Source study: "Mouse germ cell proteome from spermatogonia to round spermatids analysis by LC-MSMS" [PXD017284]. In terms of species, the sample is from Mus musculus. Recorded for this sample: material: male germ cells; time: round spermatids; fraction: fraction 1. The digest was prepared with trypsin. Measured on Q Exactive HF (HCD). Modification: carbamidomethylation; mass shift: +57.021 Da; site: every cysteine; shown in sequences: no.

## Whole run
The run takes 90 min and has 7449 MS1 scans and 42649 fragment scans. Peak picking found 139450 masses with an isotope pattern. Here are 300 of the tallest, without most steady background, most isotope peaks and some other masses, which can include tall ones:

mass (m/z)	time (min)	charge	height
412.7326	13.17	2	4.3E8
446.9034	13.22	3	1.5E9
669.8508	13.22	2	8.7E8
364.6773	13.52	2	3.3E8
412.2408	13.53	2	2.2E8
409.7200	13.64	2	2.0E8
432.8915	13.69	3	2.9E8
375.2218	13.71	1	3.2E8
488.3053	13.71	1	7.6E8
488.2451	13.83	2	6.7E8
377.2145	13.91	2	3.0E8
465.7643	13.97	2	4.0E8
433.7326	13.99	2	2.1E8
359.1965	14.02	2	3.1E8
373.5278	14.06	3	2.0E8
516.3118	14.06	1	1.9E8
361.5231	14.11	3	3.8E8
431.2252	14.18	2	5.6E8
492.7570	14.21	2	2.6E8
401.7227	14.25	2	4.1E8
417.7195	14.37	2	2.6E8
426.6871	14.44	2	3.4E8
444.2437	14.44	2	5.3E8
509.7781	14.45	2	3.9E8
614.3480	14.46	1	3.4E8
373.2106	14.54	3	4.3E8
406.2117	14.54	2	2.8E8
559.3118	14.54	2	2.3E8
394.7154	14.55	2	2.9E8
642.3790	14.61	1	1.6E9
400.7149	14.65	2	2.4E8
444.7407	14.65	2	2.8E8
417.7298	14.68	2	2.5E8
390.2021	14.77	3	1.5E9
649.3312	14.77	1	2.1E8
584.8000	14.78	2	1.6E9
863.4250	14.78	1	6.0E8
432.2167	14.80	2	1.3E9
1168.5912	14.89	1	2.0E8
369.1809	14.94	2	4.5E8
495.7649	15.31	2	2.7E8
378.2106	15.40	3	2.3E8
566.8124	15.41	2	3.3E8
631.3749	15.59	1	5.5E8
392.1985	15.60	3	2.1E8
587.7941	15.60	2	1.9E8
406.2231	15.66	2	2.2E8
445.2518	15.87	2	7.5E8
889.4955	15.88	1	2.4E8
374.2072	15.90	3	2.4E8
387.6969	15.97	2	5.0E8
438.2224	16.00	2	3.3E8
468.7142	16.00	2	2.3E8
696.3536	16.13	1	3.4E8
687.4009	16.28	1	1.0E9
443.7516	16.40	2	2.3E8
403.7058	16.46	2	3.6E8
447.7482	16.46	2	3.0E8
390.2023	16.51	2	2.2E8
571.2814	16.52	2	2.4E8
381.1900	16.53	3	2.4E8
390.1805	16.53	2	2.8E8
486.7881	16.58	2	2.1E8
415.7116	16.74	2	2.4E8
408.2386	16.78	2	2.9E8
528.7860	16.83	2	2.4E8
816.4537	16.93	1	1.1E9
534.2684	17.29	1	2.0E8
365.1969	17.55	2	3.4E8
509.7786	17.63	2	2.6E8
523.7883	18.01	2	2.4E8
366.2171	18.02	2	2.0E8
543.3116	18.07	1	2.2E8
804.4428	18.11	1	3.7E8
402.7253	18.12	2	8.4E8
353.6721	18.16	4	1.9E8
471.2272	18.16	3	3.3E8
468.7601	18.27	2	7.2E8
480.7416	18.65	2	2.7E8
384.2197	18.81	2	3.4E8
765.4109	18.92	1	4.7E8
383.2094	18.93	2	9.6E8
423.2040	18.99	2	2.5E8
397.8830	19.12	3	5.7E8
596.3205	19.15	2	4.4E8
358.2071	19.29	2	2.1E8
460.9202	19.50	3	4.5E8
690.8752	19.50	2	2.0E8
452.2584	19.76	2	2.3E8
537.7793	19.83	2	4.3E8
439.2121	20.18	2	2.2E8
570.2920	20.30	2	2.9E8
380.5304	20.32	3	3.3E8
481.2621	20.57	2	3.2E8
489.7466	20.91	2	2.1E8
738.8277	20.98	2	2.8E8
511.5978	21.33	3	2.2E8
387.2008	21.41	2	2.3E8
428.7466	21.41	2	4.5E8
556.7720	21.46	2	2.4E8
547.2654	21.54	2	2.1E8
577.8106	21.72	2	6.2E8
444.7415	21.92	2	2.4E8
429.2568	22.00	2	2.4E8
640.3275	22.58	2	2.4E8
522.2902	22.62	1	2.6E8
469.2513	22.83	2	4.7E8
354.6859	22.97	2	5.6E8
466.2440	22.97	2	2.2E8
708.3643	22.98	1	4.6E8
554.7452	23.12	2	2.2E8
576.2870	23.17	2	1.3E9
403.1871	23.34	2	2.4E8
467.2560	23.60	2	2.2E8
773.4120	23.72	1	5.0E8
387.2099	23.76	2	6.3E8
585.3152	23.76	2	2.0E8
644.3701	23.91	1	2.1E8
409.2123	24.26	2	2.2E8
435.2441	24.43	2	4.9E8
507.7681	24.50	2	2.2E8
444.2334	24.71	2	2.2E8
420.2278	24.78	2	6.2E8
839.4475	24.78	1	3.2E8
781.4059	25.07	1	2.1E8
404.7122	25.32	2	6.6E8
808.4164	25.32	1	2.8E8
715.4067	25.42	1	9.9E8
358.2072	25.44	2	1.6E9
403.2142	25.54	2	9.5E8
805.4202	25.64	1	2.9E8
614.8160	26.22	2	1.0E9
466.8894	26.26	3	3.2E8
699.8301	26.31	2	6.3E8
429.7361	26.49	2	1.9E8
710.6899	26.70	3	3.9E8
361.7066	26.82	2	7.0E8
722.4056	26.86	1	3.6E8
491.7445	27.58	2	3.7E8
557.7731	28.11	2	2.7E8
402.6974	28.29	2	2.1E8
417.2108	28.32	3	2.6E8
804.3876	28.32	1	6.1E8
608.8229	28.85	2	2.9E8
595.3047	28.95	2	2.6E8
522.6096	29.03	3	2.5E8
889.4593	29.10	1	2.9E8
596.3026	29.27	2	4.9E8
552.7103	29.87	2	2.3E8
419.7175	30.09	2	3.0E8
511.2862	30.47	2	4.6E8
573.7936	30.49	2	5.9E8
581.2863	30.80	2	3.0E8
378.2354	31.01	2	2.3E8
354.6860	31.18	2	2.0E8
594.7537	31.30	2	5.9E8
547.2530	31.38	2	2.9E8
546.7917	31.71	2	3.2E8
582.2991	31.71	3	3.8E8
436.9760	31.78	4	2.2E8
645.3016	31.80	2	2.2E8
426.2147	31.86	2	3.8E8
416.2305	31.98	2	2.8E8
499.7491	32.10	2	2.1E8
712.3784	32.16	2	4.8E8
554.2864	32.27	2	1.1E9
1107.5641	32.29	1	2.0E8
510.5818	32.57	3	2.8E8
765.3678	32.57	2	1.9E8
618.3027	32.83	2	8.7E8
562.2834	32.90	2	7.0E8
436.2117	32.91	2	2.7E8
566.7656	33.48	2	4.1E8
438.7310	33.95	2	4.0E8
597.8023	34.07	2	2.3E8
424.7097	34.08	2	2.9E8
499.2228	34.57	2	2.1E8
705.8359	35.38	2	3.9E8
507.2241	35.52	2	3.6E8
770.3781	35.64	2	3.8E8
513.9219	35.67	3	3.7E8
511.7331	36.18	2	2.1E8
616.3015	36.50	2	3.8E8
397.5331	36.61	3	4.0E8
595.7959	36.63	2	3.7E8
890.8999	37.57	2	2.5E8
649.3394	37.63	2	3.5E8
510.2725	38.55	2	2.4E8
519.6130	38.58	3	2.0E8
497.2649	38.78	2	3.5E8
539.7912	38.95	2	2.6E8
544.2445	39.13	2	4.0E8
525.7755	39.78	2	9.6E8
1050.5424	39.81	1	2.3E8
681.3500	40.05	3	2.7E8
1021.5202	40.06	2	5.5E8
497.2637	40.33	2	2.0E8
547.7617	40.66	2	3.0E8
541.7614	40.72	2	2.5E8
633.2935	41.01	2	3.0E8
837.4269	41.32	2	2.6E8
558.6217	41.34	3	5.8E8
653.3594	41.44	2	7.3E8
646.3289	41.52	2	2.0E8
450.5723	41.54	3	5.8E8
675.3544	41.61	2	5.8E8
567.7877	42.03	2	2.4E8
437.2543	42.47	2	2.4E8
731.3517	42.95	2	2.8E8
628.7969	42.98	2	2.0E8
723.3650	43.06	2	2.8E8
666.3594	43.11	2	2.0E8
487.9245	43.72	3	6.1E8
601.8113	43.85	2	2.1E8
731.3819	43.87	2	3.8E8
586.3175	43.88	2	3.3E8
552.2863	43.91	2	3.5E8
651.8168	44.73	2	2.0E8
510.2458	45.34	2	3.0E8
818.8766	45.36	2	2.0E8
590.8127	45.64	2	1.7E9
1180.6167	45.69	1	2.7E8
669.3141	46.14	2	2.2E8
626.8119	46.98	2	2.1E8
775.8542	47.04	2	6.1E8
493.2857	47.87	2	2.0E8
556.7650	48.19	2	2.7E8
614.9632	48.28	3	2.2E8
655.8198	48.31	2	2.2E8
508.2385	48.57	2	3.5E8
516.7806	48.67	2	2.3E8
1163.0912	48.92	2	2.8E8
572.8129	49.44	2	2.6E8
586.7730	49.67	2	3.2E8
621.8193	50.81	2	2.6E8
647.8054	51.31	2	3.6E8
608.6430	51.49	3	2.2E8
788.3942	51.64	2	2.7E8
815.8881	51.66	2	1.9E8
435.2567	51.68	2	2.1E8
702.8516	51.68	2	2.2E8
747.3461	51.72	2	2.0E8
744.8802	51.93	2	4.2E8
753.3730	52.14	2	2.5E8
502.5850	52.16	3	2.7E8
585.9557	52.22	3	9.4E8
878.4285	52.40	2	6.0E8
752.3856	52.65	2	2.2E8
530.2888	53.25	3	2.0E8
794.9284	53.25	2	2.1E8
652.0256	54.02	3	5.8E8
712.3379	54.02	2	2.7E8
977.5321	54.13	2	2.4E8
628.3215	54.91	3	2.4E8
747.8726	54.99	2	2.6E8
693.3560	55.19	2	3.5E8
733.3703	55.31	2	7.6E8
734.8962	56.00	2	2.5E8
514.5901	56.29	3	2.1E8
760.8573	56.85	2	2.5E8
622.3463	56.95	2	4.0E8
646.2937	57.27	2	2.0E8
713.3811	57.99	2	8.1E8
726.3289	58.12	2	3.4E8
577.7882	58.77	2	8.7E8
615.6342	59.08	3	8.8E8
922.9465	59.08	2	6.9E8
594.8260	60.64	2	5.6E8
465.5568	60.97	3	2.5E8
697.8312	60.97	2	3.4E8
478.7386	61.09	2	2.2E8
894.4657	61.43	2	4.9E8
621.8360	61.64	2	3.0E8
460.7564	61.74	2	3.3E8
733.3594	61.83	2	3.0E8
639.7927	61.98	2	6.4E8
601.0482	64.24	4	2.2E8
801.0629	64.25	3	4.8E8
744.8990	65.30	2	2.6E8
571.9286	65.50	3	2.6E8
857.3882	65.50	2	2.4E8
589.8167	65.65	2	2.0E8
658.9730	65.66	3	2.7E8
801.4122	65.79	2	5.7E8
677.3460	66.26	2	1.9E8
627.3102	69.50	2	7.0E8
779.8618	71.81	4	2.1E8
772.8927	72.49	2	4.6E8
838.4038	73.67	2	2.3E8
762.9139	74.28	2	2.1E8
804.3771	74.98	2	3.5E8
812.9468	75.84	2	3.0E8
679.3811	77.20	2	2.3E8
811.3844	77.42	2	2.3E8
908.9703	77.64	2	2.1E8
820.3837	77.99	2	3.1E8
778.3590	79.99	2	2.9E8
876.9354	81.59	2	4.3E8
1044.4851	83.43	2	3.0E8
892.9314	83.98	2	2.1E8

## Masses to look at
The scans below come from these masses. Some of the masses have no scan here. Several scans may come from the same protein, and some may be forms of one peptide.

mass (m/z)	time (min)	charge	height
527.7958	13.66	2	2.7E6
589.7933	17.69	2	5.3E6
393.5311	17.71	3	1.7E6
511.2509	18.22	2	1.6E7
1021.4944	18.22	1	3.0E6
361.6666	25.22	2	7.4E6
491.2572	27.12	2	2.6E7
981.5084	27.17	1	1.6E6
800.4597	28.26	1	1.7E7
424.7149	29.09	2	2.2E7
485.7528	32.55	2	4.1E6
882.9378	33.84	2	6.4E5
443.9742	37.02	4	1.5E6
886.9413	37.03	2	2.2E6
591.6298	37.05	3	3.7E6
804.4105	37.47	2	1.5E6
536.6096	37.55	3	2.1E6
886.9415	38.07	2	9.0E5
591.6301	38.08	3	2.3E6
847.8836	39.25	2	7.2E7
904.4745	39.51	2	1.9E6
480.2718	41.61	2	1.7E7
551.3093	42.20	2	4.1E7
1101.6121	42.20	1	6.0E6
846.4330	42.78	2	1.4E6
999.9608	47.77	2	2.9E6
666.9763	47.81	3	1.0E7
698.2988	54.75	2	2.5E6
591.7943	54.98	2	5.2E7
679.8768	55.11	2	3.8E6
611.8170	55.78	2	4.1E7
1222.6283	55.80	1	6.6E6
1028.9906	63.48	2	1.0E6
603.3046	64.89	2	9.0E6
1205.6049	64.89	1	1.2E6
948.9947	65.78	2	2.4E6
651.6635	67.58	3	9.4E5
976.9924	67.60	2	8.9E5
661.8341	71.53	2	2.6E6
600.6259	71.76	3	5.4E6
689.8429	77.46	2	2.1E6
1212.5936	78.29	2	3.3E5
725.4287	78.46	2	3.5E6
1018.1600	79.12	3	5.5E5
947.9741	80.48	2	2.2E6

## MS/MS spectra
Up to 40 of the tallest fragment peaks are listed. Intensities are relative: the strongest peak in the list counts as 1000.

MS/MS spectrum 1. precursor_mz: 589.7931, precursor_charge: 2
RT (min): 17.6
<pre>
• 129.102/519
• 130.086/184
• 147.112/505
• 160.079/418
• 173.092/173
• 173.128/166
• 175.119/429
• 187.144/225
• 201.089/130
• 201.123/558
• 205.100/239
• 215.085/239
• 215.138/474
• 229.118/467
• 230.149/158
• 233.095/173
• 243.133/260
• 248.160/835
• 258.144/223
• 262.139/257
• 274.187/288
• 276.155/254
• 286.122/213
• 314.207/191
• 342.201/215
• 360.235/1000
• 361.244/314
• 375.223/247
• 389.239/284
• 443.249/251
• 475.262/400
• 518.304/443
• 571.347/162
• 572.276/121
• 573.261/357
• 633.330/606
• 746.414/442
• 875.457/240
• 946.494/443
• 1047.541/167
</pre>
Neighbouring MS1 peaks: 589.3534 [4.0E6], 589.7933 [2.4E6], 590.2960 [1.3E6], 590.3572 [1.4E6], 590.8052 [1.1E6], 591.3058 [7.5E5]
Match: MTAELN(+0.98)NTKR
Conf.: very strong, 98%
Marked peaks:
ion	m/z
y5	633.330
y8	946.494
y4	518.304
y6	746.414
y1	175.119
y7	875.457
b2-18	215.085
a2	205.100
b3-18	286.122
b2	233.095
y9	1047.541

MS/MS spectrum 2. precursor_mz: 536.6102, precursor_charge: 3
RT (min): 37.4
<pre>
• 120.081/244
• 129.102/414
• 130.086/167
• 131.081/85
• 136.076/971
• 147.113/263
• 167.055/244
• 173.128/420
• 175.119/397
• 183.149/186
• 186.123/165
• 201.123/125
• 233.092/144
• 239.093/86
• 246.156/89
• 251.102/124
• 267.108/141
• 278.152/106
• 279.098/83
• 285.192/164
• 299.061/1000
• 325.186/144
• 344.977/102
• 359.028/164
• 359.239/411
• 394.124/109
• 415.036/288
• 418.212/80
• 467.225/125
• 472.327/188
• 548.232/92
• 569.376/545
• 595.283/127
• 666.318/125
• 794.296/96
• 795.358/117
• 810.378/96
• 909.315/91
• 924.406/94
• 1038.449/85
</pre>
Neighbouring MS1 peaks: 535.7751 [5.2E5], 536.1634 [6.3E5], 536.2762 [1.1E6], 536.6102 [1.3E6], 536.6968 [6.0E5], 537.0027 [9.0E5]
Match: SIEHQAEENPILAR with an M+1 precursor
Conf.: very strong, 99%
Marked peaks:
ion	m/z
y5	569.376
a2	173.128
y3	359.239
y1	175.119
y4	472.327
y5(2+)	285.192
NPI internal	325.186
b5	595.283
b2	201.123
b6	666.318
b4	467.225
b7	795.358
b8	924.406
y2	246.156
b9	1038.449

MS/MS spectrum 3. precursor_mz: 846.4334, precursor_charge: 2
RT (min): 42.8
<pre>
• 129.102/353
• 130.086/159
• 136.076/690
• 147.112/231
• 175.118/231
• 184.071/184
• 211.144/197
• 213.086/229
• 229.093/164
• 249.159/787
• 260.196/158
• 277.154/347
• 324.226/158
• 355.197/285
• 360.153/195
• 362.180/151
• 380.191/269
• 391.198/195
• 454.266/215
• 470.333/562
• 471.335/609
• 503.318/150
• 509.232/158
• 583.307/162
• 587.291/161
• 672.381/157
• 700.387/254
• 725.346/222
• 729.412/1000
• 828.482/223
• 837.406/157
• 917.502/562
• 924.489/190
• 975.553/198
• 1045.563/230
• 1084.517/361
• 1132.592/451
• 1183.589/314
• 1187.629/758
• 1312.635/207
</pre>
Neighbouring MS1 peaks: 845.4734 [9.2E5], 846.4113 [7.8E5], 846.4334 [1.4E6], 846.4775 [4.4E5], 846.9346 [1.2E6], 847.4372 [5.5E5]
Match: YINNPDFVPEKVEK
Conf.: very strong, 99%
Marked peaks:
ion	m/z
y6	729.412
a2	249.159
y10	1187.629
imm(Y)	136.076
y1-18	129.102
b2	277.154
PEK internal	355.197
y1	147.112
y7	828.482
VPEK internal	454.266
y8	975.553
PDF internal	360.153
b3	391.198
PEKVE internal	583.307
y1-17	130.086
y4	503.318

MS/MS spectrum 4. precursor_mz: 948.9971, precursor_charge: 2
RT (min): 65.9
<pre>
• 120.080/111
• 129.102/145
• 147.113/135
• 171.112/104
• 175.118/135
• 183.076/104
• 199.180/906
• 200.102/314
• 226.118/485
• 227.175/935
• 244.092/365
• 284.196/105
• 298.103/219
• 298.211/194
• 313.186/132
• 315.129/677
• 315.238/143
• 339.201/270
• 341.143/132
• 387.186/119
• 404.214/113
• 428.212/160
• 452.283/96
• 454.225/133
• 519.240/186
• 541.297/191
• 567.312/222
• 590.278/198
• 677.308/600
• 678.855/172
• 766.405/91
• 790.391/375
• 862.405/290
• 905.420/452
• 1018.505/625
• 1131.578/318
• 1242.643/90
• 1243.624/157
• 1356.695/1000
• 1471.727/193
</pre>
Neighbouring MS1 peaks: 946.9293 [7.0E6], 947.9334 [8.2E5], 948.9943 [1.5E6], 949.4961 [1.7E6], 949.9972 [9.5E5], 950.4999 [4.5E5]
Match: LLAQDPQILDISADQEK
Conf.: very strong, 99%
Marked peaks:
ion	m/z
y12	1356.695
b2	227.175
a2	199.180
AQD internal	315.129
y9	1018.505
y6	677.308
PQ internal	226.118
y8	905.420
y7	790.391
QD internal	244.092
y10	1131.578
AQ internal	200.102
PQI internal	339.201
PQILD internal	567.312
y5	590.278
b3	298.211
y13	1471.727
b5	541.297
y4	519.240
y12(2+)	678.855
LAQD internal	428.212
y1-18	129.102
y1	147.113
LAQ internal	313.186
QDP internal	341.143
y3-17	387.186
y3	404.214
PQIL internal	452.283
b7	766.405

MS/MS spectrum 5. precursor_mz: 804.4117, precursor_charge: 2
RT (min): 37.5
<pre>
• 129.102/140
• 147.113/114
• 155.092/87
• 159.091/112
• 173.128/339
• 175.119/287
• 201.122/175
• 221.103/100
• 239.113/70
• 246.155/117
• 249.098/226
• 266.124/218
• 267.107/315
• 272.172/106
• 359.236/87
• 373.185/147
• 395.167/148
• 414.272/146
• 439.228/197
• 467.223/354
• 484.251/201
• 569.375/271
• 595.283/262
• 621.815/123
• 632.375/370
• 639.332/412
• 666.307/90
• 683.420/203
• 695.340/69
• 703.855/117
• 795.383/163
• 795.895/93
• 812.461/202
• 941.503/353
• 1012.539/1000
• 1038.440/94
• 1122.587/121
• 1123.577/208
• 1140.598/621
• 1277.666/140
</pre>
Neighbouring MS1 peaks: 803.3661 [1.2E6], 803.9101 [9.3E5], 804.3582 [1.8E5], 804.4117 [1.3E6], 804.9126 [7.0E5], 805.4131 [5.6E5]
Match: SIEHQAEENPILAR with an M+1 precursor
Conf.: very strong, 99%
Marked peaks:
ion	m/z
y9	1012.539
y10	1140.598
y11(2+)	639.332
b4	467.223
y8	941.503
a2	173.128
EH internal	267.107
y1	175.119
y5	569.375
b5	595.283
EH-18 internal	249.098
HQ internal	266.124
y10-17	1123.577
y6	683.420
y7	812.461
a4	439.228
b2	201.122
EHQ internal	395.167
y11	1277.666
y10-18	1122.587
y12(2+)	703.855
y2	246.155
b9	1038.440
y3	359.236
EH-28 internal	239.113
y12-17(2+)	695.340

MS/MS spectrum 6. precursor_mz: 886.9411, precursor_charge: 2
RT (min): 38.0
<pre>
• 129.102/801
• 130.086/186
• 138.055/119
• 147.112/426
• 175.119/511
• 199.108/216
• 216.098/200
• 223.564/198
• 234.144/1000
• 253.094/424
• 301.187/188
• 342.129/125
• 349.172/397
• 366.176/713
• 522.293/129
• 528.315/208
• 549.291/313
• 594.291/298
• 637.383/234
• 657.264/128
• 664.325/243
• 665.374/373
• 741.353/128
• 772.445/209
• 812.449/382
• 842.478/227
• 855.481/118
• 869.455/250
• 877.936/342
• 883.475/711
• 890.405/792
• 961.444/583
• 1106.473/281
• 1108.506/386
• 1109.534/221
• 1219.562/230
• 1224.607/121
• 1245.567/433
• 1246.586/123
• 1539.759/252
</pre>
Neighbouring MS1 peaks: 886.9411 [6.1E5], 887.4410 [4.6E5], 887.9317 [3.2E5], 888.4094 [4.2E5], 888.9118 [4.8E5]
Match: KASQLHFAPEDSLN(+0.98)SK
Conf.: very strong, 99%
Marked peaks:
ion	m/z
y2	234.144
y1-18	129.102
y8	890.405
b8	883.475
y9	961.444
y11	1245.567
y1	147.112
y3	349.172
y10	1108.506
b7	812.449
b6	665.374
parent-18(2+)	877.936
y5	549.291
b14	1539.759
y6	664.325
b5	528.315
SQ internal	216.098
y1-17	130.086
PED internal	342.129
b11	1224.607
a8	855.481

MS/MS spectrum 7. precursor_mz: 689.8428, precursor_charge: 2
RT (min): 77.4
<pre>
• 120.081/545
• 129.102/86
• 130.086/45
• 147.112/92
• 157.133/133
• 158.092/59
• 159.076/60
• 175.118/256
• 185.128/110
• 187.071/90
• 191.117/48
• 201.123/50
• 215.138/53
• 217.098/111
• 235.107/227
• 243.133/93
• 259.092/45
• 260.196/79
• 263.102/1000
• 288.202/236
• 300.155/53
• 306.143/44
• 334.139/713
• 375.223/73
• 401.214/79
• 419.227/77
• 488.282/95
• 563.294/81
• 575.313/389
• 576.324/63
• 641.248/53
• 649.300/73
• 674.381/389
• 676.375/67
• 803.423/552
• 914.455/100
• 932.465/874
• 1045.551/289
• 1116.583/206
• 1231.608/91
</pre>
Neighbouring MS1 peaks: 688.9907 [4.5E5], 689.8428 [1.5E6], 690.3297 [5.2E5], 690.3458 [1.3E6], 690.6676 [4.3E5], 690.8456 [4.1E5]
Match: FDALEEVSAELR
Conf.: very strong, 99%
Marked peaks:
ion	m/z
b2	263.102
y8	932.465
b3	334.139
y7	803.423
imm(F)	120.081
y5	575.313
y6	674.381
y9	1045.551
y1	175.118
y2	288.202
a2	235.107
y10	1116.583
AL-28 internal	157.133
AL internal	185.128
y8-18	914.455
y4	488.282
LE internal	243.133
y11	1231.608
DA internal	187.071
SA internal	159.076
y1-17	158.092
LE-28 internal	215.138
DAL internal	300.155
EE internal	259.092
a3	306.143

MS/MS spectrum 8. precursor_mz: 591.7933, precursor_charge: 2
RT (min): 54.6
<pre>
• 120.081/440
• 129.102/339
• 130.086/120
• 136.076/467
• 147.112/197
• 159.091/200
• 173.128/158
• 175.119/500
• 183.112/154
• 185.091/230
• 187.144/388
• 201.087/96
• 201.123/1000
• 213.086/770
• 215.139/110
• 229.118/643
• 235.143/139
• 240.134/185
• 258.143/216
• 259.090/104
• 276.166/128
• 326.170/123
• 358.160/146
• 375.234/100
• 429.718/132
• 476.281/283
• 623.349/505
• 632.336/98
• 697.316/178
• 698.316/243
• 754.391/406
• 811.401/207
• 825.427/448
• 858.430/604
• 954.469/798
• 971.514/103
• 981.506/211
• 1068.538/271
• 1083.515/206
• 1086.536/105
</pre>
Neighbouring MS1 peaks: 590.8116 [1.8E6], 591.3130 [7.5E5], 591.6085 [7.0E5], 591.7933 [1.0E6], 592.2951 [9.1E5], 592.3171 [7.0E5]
Match: VEEAMFTSLR
Conf.: very strong, 99%
Marked peaks:
ion	m/z
a2	201.123
y8	954.469
b2	229.118
y5	623.349
y1	175.119
y7	825.427
imm(F)	120.081
y6	754.391
y4	476.281
y9	1083.515
b3	358.160
EE internal	259.090
y3	375.234
EA internal	201.087

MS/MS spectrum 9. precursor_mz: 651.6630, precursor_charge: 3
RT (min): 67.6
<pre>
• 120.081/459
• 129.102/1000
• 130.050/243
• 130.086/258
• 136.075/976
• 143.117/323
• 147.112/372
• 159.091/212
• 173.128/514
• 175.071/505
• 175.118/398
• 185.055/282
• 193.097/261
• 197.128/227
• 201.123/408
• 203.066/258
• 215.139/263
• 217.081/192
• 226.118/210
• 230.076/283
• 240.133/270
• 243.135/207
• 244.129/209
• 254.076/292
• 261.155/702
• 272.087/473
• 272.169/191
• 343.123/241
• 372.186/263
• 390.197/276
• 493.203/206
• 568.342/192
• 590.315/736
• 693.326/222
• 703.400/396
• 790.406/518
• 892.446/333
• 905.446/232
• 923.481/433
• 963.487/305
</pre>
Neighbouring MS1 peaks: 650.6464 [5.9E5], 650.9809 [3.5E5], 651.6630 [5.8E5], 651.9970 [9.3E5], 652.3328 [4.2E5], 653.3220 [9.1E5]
Match: DSSALEKEGIGYLSLENK
Conf.: strong, 90%
Marked peaks:
ion	m/z
y1-18	129.102
imm(Y)	136.075
y5	590.315
y2	261.155
LS-28 internal	173.128
a2	175.071
b3-18	272.087
y8	923.481
LS internal	201.123
y6	703.400
y1	147.112
b2-18	185.055
y3	390.197
y3-18	372.186
LE-28 internal	215.139
y1-17	130.086
b2	203.066
b4-18	343.123
y2-17	244.129
LE internal	243.135

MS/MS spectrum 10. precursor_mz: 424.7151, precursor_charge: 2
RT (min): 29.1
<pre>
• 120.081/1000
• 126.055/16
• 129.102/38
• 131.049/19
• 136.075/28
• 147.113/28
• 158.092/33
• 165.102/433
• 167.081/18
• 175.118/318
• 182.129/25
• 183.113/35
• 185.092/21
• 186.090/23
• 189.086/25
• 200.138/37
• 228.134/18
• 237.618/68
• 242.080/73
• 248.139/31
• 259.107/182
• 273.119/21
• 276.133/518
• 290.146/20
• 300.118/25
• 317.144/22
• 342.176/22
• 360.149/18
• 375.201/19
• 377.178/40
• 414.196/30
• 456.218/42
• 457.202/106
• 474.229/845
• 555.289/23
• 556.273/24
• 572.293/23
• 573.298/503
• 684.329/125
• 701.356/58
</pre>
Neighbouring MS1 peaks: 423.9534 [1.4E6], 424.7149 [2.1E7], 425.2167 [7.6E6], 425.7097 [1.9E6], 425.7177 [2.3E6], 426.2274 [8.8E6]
Match: FQVPSDR
Conf.: very strong, 99%
Marked peaks:
ion	m/z
imm(F)	120.081
y4	474.229
b2	276.133
y5	573.298
y1	175.118
b2-17	259.107
y6-17	684.329
y4-17	457.202
y4(2+)	237.618
y6	701.356
y4-18	456.218
y3	377.178
QV-28 internal	200.138
y1-17	158.092
a2	248.139
PSD internal	300.118
y5-17	556.273
y5-18	555.289
y6-18(2+)	342.176
y2-17	273.119
PS internal	185.092
y2	290.146
b3	375.201
PS-18 internal	167.081
QV internal	228.134
y3-17	360.149

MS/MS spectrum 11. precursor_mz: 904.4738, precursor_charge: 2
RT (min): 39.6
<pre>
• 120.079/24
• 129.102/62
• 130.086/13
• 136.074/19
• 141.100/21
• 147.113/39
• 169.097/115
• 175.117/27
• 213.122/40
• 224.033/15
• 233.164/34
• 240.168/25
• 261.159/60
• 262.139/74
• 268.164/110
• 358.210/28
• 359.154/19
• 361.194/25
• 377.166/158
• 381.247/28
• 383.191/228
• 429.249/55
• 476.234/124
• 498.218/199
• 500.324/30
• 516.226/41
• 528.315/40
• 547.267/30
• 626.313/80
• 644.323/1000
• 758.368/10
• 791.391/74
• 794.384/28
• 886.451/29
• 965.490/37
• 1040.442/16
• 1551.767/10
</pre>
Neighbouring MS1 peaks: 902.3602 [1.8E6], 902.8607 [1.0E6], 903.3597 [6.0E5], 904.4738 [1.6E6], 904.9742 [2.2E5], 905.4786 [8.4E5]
Match: KKVDAIISEAQDAEYK
Conf.: strong, 90%
Marked peaks:
ion	m/z
y1-18	129.102
b10(2+)	528.315
y1	147.113
b2-17	240.168
imm(Y)	136.074
y9	1040.442
y1-17	130.086
y14	1551.767

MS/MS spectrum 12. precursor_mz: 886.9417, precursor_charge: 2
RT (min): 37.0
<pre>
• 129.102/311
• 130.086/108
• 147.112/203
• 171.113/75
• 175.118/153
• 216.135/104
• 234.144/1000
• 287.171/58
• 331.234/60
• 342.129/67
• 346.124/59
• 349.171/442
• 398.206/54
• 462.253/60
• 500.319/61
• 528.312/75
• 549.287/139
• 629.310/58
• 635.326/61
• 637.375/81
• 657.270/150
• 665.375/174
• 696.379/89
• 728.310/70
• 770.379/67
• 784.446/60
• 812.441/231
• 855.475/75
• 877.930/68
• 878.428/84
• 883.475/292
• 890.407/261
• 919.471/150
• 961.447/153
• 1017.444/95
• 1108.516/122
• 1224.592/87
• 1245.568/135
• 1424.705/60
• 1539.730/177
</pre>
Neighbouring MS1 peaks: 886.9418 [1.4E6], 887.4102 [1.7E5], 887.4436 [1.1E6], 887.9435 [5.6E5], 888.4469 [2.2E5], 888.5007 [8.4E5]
The same precursor as scan 6. Recurring here: that scan's y1, y2, y3, y5, y8, y9, y10 and y11.
Match: KASQLHFAPEDSLN(+0.98)SK
Conf.: very strong, 99%
Marked peaks:
ion	m/z
y2	234.144
y3	349.171
y1-18	129.102
b8	883.475
y8	890.407
b7	812.441
y1	147.112
b14	1539.730
b6	665.375
y9	961.447
PEDSLN(+0.98) internal	657.270
y5	549.287
y11	1245.568
y10	1108.516
y1-17	130.086
y2-18	216.135
b11	1224.592
parent-17(2+)	878.428
a6	637.375
a8	855.475
b5	528.312
parent-18(2+)	877.930
PED internal	342.129
b14(2+)	770.379
a5	500.319
b13	1424.705
y4	462.253
a7	784.446
b3	287.171
b4-17	398.206

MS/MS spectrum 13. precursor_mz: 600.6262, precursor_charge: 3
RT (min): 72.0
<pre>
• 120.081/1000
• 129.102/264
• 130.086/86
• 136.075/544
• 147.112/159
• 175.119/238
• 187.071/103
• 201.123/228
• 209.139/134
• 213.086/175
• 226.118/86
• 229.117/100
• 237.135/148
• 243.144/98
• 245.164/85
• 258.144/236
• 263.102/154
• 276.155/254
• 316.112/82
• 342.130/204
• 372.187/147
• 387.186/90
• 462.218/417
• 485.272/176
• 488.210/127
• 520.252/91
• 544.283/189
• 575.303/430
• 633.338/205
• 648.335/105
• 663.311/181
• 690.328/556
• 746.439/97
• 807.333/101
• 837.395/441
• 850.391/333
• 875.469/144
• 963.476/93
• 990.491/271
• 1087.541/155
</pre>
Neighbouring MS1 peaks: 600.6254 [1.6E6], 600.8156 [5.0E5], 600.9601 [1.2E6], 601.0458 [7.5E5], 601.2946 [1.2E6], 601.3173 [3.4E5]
Match: NKELYSDLFDIGEEK
Conf.: very strong, 99%
Marked peaks:
ion	m/z
imm(F)	120.081
y6	690.328
imm(Y)	136.075
y7	837.395
y5	575.303
y4	462.218
b7	850.391
y1-18	129.102
y2	276.155
y2-18	258.144
DL-28 internal	201.123
b4	485.272
y1	147.112
FD internal	263.102
b3	372.187
b5	648.335
GE internal	187.071
DL internal	229.117
b2	243.144
b8	963.476
y3-18	387.186
b2-17	226.118
y1-17	130.086
GEE internal	316.112

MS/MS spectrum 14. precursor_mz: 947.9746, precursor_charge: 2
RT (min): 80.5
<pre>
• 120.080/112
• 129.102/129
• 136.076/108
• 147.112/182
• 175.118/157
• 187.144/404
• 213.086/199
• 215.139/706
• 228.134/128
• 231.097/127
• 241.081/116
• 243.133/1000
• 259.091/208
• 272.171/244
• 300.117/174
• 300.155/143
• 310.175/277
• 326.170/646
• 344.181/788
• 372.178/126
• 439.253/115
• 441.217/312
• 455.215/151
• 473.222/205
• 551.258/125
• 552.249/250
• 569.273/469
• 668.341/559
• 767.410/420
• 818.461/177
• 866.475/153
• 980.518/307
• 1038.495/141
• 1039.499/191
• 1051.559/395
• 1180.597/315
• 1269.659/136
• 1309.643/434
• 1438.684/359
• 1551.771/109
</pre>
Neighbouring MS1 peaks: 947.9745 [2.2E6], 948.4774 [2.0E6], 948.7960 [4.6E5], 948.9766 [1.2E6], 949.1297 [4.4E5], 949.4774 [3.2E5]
Match: IETLEEEANVVVQMYK
Conf.: very strong, 99%
Marked peaks:
ion	m/z
b2	243.133
b3	344.181
a2	215.139
b3-18	326.170
y5	668.341
y4	569.273
y11	1309.643
y6	767.410
y9	1051.559
y12	1438.684
y10	1180.597
y3	441.217
y8	980.518
y2	310.175
y4-17	552.249
EE internal	259.091
ETLE internal	473.222
ET-18 internal	213.086
y1	147.112
y7	866.475
y1-18	129.102
VQ internal	228.134
ET internal	231.097
LEE internal	372.178
EE-18 internal	241.081
b4-18	439.253
y13	1551.771
imm(Y)	136.076

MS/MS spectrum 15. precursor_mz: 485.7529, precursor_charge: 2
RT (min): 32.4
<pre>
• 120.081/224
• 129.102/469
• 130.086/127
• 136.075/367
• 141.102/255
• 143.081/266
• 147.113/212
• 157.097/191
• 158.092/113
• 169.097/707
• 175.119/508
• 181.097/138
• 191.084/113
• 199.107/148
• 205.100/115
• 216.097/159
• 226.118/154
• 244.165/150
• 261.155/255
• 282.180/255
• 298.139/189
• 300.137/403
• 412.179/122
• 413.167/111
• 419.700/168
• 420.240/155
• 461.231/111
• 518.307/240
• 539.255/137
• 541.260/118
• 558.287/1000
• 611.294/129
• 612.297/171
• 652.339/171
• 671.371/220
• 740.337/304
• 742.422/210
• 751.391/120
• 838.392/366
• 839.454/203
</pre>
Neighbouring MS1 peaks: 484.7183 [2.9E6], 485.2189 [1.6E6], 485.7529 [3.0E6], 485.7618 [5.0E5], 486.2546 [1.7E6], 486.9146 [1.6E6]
Match: MPALPAENK
Conf.: very strong, 99%
Marked peaks:
ion	m/z
y5	558.287
y1-18	129.102
b3	300.137
y2	261.155
PAL internal	282.180
y6	671.371
y1	147.113
y8	839.454
PAE internal	298.139
y1-17	130.086
PAEN internal	412.179
y5-17	541.260
y4	461.231

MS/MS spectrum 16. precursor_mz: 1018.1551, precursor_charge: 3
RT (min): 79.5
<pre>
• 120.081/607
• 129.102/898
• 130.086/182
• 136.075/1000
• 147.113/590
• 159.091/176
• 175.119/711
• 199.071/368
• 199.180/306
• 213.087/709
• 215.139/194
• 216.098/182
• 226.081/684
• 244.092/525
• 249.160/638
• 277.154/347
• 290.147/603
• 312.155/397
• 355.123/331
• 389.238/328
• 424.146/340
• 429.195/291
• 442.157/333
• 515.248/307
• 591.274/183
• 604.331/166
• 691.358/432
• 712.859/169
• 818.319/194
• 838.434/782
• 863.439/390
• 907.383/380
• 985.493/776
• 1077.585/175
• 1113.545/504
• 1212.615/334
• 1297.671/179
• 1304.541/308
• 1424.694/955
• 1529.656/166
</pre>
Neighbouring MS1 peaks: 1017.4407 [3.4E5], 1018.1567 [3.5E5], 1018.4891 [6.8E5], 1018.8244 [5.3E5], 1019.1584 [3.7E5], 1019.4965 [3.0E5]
Match: ENESLDLEALKQEEPDVQFFSSQLEK
Conf.: strong, 90%
Marked peaks:
ion	m/z
y12	1424.694
y1-18	129.102
y7	838.434
y8	985.493
PD internal	213.087
b2-18	226.081
imm(F)	120.081
y1	147.113
b2	244.092
y9	1113.545
y6	691.358
PDV internal	312.155
y10	1212.615
b4-18	442.157
b3-18	355.123
y3	389.238
DLEA internal	429.195
a2	216.098
y1-17	130.086
y12(2+)	712.859
y5	604.331

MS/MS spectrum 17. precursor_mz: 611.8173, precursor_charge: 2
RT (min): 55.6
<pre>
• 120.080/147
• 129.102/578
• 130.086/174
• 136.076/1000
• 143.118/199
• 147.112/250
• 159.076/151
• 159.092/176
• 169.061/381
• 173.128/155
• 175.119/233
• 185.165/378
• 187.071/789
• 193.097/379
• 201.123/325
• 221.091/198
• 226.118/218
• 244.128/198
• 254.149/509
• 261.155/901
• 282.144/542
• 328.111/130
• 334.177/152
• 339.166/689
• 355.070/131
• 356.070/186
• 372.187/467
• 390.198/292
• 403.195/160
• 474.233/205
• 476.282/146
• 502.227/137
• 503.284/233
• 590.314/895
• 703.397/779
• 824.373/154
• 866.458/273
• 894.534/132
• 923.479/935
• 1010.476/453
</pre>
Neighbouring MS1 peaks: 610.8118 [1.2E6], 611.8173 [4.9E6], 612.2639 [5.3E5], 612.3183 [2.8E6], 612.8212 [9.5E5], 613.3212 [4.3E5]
Compared with scan 9, the neutral mass is about 730.35 Da lighter. The peaks in common include scan 9's y1, y2, y3, y5, y6 and y8.
Match: EGIGYLSLENK
Conf.: very strong, 99%
Marked peaks:
ion	m/z
imm(Y)	136.076
y8	923.479
y2	261.155
y5	590.314
b2	187.071
y6	703.397
b4-18	339.166
y1-18	129.102
b3-18	282.144
y3-18	372.187
b2-18	169.061
GY-28 internal	193.097
LS internal	201.123
y3	390.198
y7	866.458
y1	147.112
y4	503.284
GY internal	221.091
y2-17	244.128
y1-17	130.086
LS-28 internal	173.128
IGY internal	334.177
a2	159.076
b5-18	502.227

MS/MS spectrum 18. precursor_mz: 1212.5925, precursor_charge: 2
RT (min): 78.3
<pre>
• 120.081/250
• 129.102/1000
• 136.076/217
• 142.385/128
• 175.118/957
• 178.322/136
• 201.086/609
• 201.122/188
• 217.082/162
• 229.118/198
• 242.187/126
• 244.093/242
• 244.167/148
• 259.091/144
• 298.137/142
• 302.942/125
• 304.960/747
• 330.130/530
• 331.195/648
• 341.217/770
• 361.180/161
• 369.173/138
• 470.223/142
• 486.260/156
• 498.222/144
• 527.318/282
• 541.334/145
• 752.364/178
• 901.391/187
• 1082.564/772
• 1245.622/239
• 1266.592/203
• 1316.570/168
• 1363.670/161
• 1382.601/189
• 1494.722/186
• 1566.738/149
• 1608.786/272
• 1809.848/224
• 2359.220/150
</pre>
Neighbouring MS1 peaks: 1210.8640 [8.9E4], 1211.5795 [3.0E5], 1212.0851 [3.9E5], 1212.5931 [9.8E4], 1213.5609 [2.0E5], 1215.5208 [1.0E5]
Match: AEEVSVSLDFTYPSLEEPVPSK with an M+1 precursor
Conf.: strong, 90%
Marked peaks:
ion	m/z
y1-18	129.102
y10	1082.564
y3	331.195
b2	201.086
b3	330.130
y5	527.318
y14	1608.786
imm(F)	120.081
y11	1245.622
imm(Y)	136.076
b5-18	498.222

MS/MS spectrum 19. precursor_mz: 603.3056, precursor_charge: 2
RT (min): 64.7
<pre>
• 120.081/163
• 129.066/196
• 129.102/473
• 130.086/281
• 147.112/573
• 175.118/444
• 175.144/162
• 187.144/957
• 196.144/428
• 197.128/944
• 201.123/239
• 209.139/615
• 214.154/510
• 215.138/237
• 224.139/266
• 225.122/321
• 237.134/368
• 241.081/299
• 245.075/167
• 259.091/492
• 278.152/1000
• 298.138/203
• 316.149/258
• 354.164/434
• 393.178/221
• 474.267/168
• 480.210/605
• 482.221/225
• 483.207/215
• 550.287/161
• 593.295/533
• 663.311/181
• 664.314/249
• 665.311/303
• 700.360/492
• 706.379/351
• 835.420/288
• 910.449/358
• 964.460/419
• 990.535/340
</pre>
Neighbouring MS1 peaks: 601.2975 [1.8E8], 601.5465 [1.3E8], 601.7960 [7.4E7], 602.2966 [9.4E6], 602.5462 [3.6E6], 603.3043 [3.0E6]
Match: QLEELLSDMK
Conf.: very strong, 99%
Marked peaks:
ion	m/z
y2	278.152
y4	480.210
y1	147.112
y5	593.295
a2	214.154
EE internal	259.091
y1-18	129.102
b3-17	354.164
y8	964.460
b8-18	910.449
y6	706.379
b2-17	225.122
EE-18 internal	241.081
y7	835.420
y1-17	130.086
b2-18	224.139
LSD internal	316.149
LS internal	201.123
b4-18	482.221
y3	393.178
b4-17	483.207
LSD-18 internal	298.138

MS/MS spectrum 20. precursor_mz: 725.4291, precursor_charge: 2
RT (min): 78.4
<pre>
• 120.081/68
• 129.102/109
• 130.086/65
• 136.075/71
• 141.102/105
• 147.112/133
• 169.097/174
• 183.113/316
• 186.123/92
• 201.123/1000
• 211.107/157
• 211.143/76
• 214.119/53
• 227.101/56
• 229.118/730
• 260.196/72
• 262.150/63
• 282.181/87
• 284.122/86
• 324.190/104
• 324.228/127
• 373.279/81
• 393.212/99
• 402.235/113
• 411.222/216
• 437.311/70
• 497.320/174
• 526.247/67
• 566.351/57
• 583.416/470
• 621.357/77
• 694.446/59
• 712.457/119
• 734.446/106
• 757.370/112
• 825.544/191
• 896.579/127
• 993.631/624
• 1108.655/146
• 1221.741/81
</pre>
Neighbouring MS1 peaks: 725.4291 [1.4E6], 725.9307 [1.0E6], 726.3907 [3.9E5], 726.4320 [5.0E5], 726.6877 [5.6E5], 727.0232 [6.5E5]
Match: EVLDPALEPILLK
Conf.: very strong, 99%
Marked peaks:
ion	m/z
a2	201.123
b2	229.118
y9	993.631
y5	583.416
PALE internal	411.222
y7	825.544
PA internal	169.097
y9(2+)	497.320
b2-18	211.107
y10	1108.655
y1	147.112
PIL internal	324.228
y8	896.579
y6	712.457
y1-18	129.102
PA-28 internal	141.102
b3-18	324.190
PAL internal	282.181
DPA internal	284.122
y3	373.279
y11	1221.741
PALEPI internal	621.357
PI internal	211.143
y2	260.196
PILL internal	437.311
y1-17	130.086
y6-18	694.446
EP internal	227.101

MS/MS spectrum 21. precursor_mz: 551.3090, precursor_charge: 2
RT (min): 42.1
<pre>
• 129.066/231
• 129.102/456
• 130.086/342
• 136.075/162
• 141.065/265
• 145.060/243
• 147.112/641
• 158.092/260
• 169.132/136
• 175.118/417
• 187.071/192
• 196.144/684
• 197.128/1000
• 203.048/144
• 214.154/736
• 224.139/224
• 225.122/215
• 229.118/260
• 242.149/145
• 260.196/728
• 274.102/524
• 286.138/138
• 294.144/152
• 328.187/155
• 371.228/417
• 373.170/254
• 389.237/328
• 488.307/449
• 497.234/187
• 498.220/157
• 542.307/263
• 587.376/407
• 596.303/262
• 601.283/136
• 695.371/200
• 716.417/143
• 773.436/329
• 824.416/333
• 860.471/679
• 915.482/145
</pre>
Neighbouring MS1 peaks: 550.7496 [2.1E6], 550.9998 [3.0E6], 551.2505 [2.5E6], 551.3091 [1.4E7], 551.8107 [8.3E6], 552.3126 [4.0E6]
Match: QLSGEVVELK
Conf.: very strong, 99%
Marked peaks:
ion	m/z
a2	214.154
y2	260.196
y8	860.471
y1	147.112
SGE internal	274.102
y1-18	129.102
y4	488.307
y3-18	371.228
y5	587.376
y1-17	130.086
b8-18	824.416
y7	773.436
y3	389.237
parent-18(2+)	542.307
b6-18	596.303
EV internal	229.118
SGEV internal	373.170
SG internal	145.060
b2-18	224.139
b2-17	225.122
b7-18	695.371
GE internal	187.071
b5-18	497.234
b5-17	498.220
EVV internal	328.187
b2	242.149
y6	716.417
GEV internal	286.138

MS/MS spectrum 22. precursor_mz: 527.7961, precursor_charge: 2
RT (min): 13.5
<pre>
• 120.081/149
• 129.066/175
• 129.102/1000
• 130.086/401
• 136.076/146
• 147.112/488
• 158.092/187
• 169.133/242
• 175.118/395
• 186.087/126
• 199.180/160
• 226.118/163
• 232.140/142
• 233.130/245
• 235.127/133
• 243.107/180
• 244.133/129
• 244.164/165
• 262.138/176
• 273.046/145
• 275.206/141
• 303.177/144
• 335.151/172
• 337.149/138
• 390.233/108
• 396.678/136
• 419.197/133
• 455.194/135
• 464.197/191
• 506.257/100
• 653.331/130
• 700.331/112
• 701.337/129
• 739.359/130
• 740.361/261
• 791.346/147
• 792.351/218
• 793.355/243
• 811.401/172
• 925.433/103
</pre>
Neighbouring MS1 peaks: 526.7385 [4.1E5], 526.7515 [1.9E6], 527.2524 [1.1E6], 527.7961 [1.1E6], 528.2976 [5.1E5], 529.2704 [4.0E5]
Match: ILN(+0.98)HSVDKK
Conf.: weak, 45%
Marked peaks:
ion	m/z
y1-18	129.102
y1	147.112
y1-17	130.086
y7-17	811.401
a2	199.180
y2	275.206
y3	390.233

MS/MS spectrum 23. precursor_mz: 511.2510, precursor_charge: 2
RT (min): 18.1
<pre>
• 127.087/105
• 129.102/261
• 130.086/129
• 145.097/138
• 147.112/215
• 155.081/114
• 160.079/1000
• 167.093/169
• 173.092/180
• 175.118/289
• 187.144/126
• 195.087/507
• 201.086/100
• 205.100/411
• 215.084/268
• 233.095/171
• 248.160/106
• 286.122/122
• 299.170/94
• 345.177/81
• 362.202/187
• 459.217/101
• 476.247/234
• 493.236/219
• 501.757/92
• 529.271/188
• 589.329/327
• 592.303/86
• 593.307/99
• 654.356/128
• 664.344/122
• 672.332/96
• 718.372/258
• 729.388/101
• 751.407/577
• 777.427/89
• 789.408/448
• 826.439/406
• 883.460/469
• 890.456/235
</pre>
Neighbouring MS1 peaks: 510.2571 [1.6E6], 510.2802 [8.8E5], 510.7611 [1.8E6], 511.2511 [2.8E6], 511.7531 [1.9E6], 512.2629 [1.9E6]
Compared with scan 1, the neutral mass is about 157.08 Da lighter. Recurring here: that scan's b2. Moved by the same mass: scan 1's y5 to 476.247 (y4 here), y6 to 589.329 (y5 here), y7 to 718.372 (y6 here), y8 to 789.408 (y7 here), y9 to 890.456 (y8 here).
Match: MTAELNNTK
Conf.: very strong, 99%
Marked peaks:
ion	m/z
y7	789.408
a2	205.100
y5	589.329
b2-18	215.084
y1-18	129.102
y6	718.372
y8	890.456
y4	476.247
y1	147.112
y3	362.202
b2	233.095
y1-17	130.086
b3-18	286.122
y2	248.160
y4-17	459.217
y3-17	345.177

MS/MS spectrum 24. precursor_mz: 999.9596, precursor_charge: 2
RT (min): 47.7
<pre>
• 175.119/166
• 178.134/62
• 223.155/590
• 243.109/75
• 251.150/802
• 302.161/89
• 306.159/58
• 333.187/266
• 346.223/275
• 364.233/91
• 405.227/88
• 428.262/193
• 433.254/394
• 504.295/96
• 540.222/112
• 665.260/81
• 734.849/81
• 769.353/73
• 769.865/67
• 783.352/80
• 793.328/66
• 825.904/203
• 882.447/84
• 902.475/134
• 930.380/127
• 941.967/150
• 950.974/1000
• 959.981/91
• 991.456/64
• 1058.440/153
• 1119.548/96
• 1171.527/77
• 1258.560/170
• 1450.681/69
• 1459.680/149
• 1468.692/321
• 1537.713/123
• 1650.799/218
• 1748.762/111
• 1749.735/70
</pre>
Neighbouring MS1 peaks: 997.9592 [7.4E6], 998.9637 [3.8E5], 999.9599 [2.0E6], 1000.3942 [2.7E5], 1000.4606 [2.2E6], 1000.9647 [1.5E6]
Match: HLLS(+79.97)PLSIQHQCGDSAR
Conf.: very strong, 99%
Marked peaks:
ion	m/z
parent-98(2+)	950.974
b2	251.150
a2	223.155
b4-98	433.254
y13	1468.692
b3-18	346.223
y3	333.187
y15-98	1650.799
y15-98(2+)	825.904
y11	1258.560
y1	175.119
y9	1058.440
y8	930.380
y14-98	1537.713
y15	1748.762
b3	364.233
y16-98(2+)	882.447
y13(2+)	734.849
y6	665.260
y10	1171.527
y14-98(2+)	769.353
y13-18	1450.681
y7	793.328
parent-17(2+)	991.456

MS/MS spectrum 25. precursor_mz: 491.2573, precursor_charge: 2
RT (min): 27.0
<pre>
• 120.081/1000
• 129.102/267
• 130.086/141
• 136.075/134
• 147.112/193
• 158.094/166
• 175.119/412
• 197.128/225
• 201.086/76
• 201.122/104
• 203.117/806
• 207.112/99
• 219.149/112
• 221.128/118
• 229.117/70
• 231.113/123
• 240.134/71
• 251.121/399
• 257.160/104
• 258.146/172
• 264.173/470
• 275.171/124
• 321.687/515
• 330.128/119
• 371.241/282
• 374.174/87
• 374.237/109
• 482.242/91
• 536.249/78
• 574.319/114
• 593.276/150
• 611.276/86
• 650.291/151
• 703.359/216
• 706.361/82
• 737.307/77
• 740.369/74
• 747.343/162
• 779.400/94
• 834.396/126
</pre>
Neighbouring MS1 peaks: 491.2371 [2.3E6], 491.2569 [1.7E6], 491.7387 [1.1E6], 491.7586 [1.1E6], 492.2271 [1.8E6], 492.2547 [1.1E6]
Match: (-17.03)-QLDDRPVR
Conf.: very strong, 98%
Marked peaks:
ion	m/z
y5(2+)	321.687
y4(2+)	264.173
y1	175.119
y3	371.241
a2	197.128
y1-17	158.094
y2-17	257.160
b2-18	207.112
b5	611.276
y6-17	740.369
Probably co-isolated: FMEAEVQK/2 at m/z 491.24, with y1 147.112, y2 275.171, y3 374.237, y5 574.319, y6 703.359, y7 834.396

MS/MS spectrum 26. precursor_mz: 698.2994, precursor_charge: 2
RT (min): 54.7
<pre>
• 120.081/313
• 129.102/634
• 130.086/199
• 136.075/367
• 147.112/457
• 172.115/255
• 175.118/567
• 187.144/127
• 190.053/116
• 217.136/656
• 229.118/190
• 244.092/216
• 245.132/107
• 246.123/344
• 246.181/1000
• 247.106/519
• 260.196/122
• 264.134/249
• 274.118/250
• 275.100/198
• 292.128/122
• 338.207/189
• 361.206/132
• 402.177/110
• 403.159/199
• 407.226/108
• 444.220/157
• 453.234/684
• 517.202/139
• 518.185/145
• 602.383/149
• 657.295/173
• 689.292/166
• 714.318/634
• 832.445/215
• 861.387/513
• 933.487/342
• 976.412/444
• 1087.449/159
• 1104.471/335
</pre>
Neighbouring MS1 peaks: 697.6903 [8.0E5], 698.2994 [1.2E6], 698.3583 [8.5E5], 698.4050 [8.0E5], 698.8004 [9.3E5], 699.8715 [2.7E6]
Match: QYQDFGGFYDR
Conf.: very strong, 99%
Marked peaks:
ion	m/z
y6	714.318
y1	175.118
y7	861.387
y8	976.412
imm(Y)	136.075
y9	1104.471
imm(F)	120.081
b2-18	274.118
a2	264.134
QD internal	244.092
b3-17	403.159
b2-17	275.100
y5	657.295
parent-18(2+)	689.292
y9-17	1087.449
b4-17	518.185
b4-18	517.202
b2	292.128
b3-18	402.177

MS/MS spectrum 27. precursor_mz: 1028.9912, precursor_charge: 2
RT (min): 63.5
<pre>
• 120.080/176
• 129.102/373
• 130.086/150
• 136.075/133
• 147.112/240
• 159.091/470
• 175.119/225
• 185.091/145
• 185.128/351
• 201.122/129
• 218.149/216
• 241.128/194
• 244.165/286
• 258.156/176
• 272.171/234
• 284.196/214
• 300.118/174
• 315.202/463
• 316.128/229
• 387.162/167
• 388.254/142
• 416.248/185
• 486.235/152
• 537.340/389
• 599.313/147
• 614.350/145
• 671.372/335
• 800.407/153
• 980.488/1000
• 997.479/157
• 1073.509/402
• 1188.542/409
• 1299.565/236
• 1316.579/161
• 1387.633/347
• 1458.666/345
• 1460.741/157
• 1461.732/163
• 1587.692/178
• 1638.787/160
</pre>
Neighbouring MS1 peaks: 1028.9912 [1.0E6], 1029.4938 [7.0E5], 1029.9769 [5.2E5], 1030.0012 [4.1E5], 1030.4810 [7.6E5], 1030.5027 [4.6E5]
Match: LAVWEAAQN(+0.98)GTDEGPEGLAK
Conf.: very strong, 99%
Marked peaks:
ion	m/z
imm(W)	159.091
y12	1188.542
y11	1073.509
y1-18	129.102
b2	185.128
y14	1387.633
y15	1458.666
y7	671.372
y1	147.112
y13-17	1299.565
WE internal	316.128
y2	218.149
b3	284.196
y16	1587.692
y13	1316.579
y8	800.407
AVWE internal	486.235
y1-17	130.086
b5	599.313
y6	614.350
y4	388.254
y2-17	201.122

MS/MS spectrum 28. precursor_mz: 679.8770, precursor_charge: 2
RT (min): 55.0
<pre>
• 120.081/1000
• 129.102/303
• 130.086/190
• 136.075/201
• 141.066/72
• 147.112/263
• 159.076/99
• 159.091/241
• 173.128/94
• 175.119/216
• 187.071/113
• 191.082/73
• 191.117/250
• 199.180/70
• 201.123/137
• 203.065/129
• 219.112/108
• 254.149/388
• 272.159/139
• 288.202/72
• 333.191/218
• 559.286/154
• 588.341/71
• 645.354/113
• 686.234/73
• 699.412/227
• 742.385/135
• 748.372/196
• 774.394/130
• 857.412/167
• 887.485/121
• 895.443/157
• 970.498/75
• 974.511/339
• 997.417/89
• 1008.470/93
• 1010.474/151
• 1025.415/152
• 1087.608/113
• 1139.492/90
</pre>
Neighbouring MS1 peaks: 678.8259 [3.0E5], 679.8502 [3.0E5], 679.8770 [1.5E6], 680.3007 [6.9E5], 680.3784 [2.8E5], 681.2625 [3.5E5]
Match: ASIISLEAQEAVK
Conf.: very strong, 99%
Marked peaks:
ion	m/z
b3-18	254.149
y9	974.511
y1-18	129.102
y1	147.112
y1-17	130.086
b3	272.159
y7	774.394
y8	887.485
y6	645.354
b2	159.076
b2-18	141.066

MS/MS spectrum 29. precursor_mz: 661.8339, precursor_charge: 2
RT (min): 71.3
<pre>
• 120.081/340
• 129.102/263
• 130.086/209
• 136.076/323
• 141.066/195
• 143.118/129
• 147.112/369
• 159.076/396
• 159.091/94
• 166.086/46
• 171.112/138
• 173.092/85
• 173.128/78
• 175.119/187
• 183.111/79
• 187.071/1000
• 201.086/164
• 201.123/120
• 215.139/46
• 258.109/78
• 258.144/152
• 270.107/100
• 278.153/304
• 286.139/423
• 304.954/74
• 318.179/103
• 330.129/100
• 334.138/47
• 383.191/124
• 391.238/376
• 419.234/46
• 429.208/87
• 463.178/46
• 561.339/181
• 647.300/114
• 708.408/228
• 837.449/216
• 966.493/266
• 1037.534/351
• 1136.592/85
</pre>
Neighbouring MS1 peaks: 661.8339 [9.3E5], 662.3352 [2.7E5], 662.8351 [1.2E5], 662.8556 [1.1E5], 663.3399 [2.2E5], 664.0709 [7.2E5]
Match: GEVAEEFGIIMK
Conf.: very strong, 99%
Marked peaks:
ion	m/z
b2	187.071
b3	286.139
a2	159.076
y3	391.238
y1	147.112
y9	1037.534
imm(F)	120.081
y2	278.153
y8	966.493
y1-18	129.102
y6	708.408
y7	837.449
y1-17	130.086
y5	561.339
AE internal	201.086
a3	258.144
VA internal	171.112
VA-28 internal	143.118
FGI internal	318.179
AEE internal	330.129
AE-28 internal	173.092
y10	1136.592
EFG internal	334.138
y7(2+)	419.234
EEFG internal	463.178

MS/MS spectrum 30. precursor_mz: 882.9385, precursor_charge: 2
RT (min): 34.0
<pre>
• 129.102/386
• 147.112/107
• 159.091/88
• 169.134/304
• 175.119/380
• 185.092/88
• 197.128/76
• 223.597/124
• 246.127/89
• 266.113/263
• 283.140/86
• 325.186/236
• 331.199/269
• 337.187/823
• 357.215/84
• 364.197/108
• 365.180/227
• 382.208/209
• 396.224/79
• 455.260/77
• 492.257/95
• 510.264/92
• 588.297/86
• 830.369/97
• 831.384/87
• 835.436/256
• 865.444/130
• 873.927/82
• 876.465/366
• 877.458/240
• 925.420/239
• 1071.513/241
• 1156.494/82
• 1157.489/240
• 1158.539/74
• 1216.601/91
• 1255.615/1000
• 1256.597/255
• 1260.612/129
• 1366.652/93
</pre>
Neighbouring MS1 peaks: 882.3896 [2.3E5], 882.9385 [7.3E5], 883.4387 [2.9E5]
Match: QGPVQPSPDTGLGAEPSK
Conf.: strong, 90%
Marked peaks:
ion	m/z
y13	1255.615
y1-18	129.102
y3	331.199
b3-17	266.113
PVQ internal	325.186
b4-17	365.180
b4	382.208
b4-18	364.197
y1	147.112
b5-18	492.257
y14-17	1366.652
b5	510.264
b13-18	1216.601
b3	283.140
y6	588.297
parent-18(2+)	873.927

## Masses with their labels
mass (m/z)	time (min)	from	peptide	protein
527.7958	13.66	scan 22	ILN(+0.98)HSVDKK (only a guess)	Chd4, if the peptide is right
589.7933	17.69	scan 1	MTAELN(+0.98)NTKR	Cep72
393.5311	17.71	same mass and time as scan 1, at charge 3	MTAELN(+0.98)NTKR	Cep72
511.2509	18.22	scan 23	MTAELNNTK	Cep72
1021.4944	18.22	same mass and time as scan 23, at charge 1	MTAELNNTK	Cep72
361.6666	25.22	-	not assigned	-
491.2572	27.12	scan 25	(-17.03)-QLDDRPVR	Cep72
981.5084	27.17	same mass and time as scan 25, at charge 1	(-17.03)-QLDDRPVR	Cep72
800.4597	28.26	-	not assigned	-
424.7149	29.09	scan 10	FQVPSDR	Cep72
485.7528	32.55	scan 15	MPALPAENK	Cep41
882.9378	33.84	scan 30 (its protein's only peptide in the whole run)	QGPVQPSPDTGLGAEPSK	Cep164 (rests on one peptide)
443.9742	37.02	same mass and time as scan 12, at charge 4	KASQLHFAPEDSLN(+0.98)SK	Cep72
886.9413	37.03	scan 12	KASQLHFAPEDSLN(+0.98)SK	Cep72
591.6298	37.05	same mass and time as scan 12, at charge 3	KASQLHFAPEDSLN(+0.98)SK	Cep72
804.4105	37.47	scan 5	SIEHQAEENPILAR with an M+1 precursor	Dnah6
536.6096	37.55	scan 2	SIEHQAEENPILAR with an M+1 precursor	Dnah6
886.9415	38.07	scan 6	KASQLHFAPEDSLN(+0.98)SK	Cep72
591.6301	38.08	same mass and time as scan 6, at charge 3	KASQLHFAPEDSLN(+0.98)SK	Cep72
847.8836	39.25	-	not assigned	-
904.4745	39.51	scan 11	KKVDAIISEAQDAEYK	Dnah6
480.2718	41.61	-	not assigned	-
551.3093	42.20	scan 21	QLSGEVVELK	Cep72
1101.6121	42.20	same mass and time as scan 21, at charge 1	QLSGEVVELK	Cep72
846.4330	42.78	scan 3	YINNPDFVPEKVEK	Dnah6
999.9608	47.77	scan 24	HLLS(+79.97)PLSIQHQCGDSAR	Cep72
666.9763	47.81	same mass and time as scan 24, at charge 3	HLLS(+79.97)PLSIQHQCGDSAR	Cep72
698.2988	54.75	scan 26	QYQDFGGFYDR	Dnah6
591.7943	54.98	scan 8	VEEAMFTSLR	Dnah6
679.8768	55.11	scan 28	ASIISLEAQEAVK	Dnah6
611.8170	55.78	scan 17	EGIGYLSLENK	Cep72
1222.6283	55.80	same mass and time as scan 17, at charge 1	EGIGYLSLENK	Cep72
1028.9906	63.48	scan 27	LAVWEAAQN(+0.98)GTDEGPEGLAK	Ubap2
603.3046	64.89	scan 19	QLEELLSDMK	Chd4 (or a close relative)
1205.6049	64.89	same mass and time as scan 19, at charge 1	QLEELLSDMK	Chd4 (or a close relative)
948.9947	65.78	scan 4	LLAQDPQILDISADQEK	Dnah6
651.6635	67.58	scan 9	DSSALEKEGIGYLSLENK	Cep72
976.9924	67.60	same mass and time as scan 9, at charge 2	DSSALEKEGIGYLSLENK	Cep72
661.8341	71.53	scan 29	GEVAEEFGIIMK	Usp8
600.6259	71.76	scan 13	NKELYSDLFDIGEEK	Pde10a
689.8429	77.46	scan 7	FDALEEVSAELR	Dnah6
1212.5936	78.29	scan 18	AEEVSVSLDFTYPSLEEPVPSK with an M+1 precursor	Usp8
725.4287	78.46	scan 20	EVLDPALEPILLK	Dnah6
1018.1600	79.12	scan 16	ENESLDLEALKQEEPDVQFFSSQLEK	Dnah6
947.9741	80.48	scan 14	IETLEEEANVVVQMYK	Dnah6

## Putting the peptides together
- Scans 1, 6, 9, 10, 12, 17, 21, 23, 24 and 25: 9 peptides of Centrosomal protein of 72 kDa (Cep72, Q9D3R3). These scans cover residues 132-139, 144-159, 233-249, 340-346, 464-481, 501-510 and 562-571 of its 646 residues.
- Scans 2, 3, 4, 5, 7, 8, 11, 14, 16, 20, 26 and 28: 11 peptides of Dynein, axonemal, heavy chain 6 (Dnah6, E9Q0B6). These scans cover residues 14-27, 115-127, 623-648, 700-715, 740-755, 820-836, 872-883, 1280-1289, 2180-2190, 2855-2868 and 3124-3136 of its 4144 residues.
- Scans 18 and 29: 2 peptides of Ubiquitin carboxyl-terminal hydrolase 8 (Usp8, Q80U87). These scans cover residues 325-346 and 786-797 of its 1080 residues.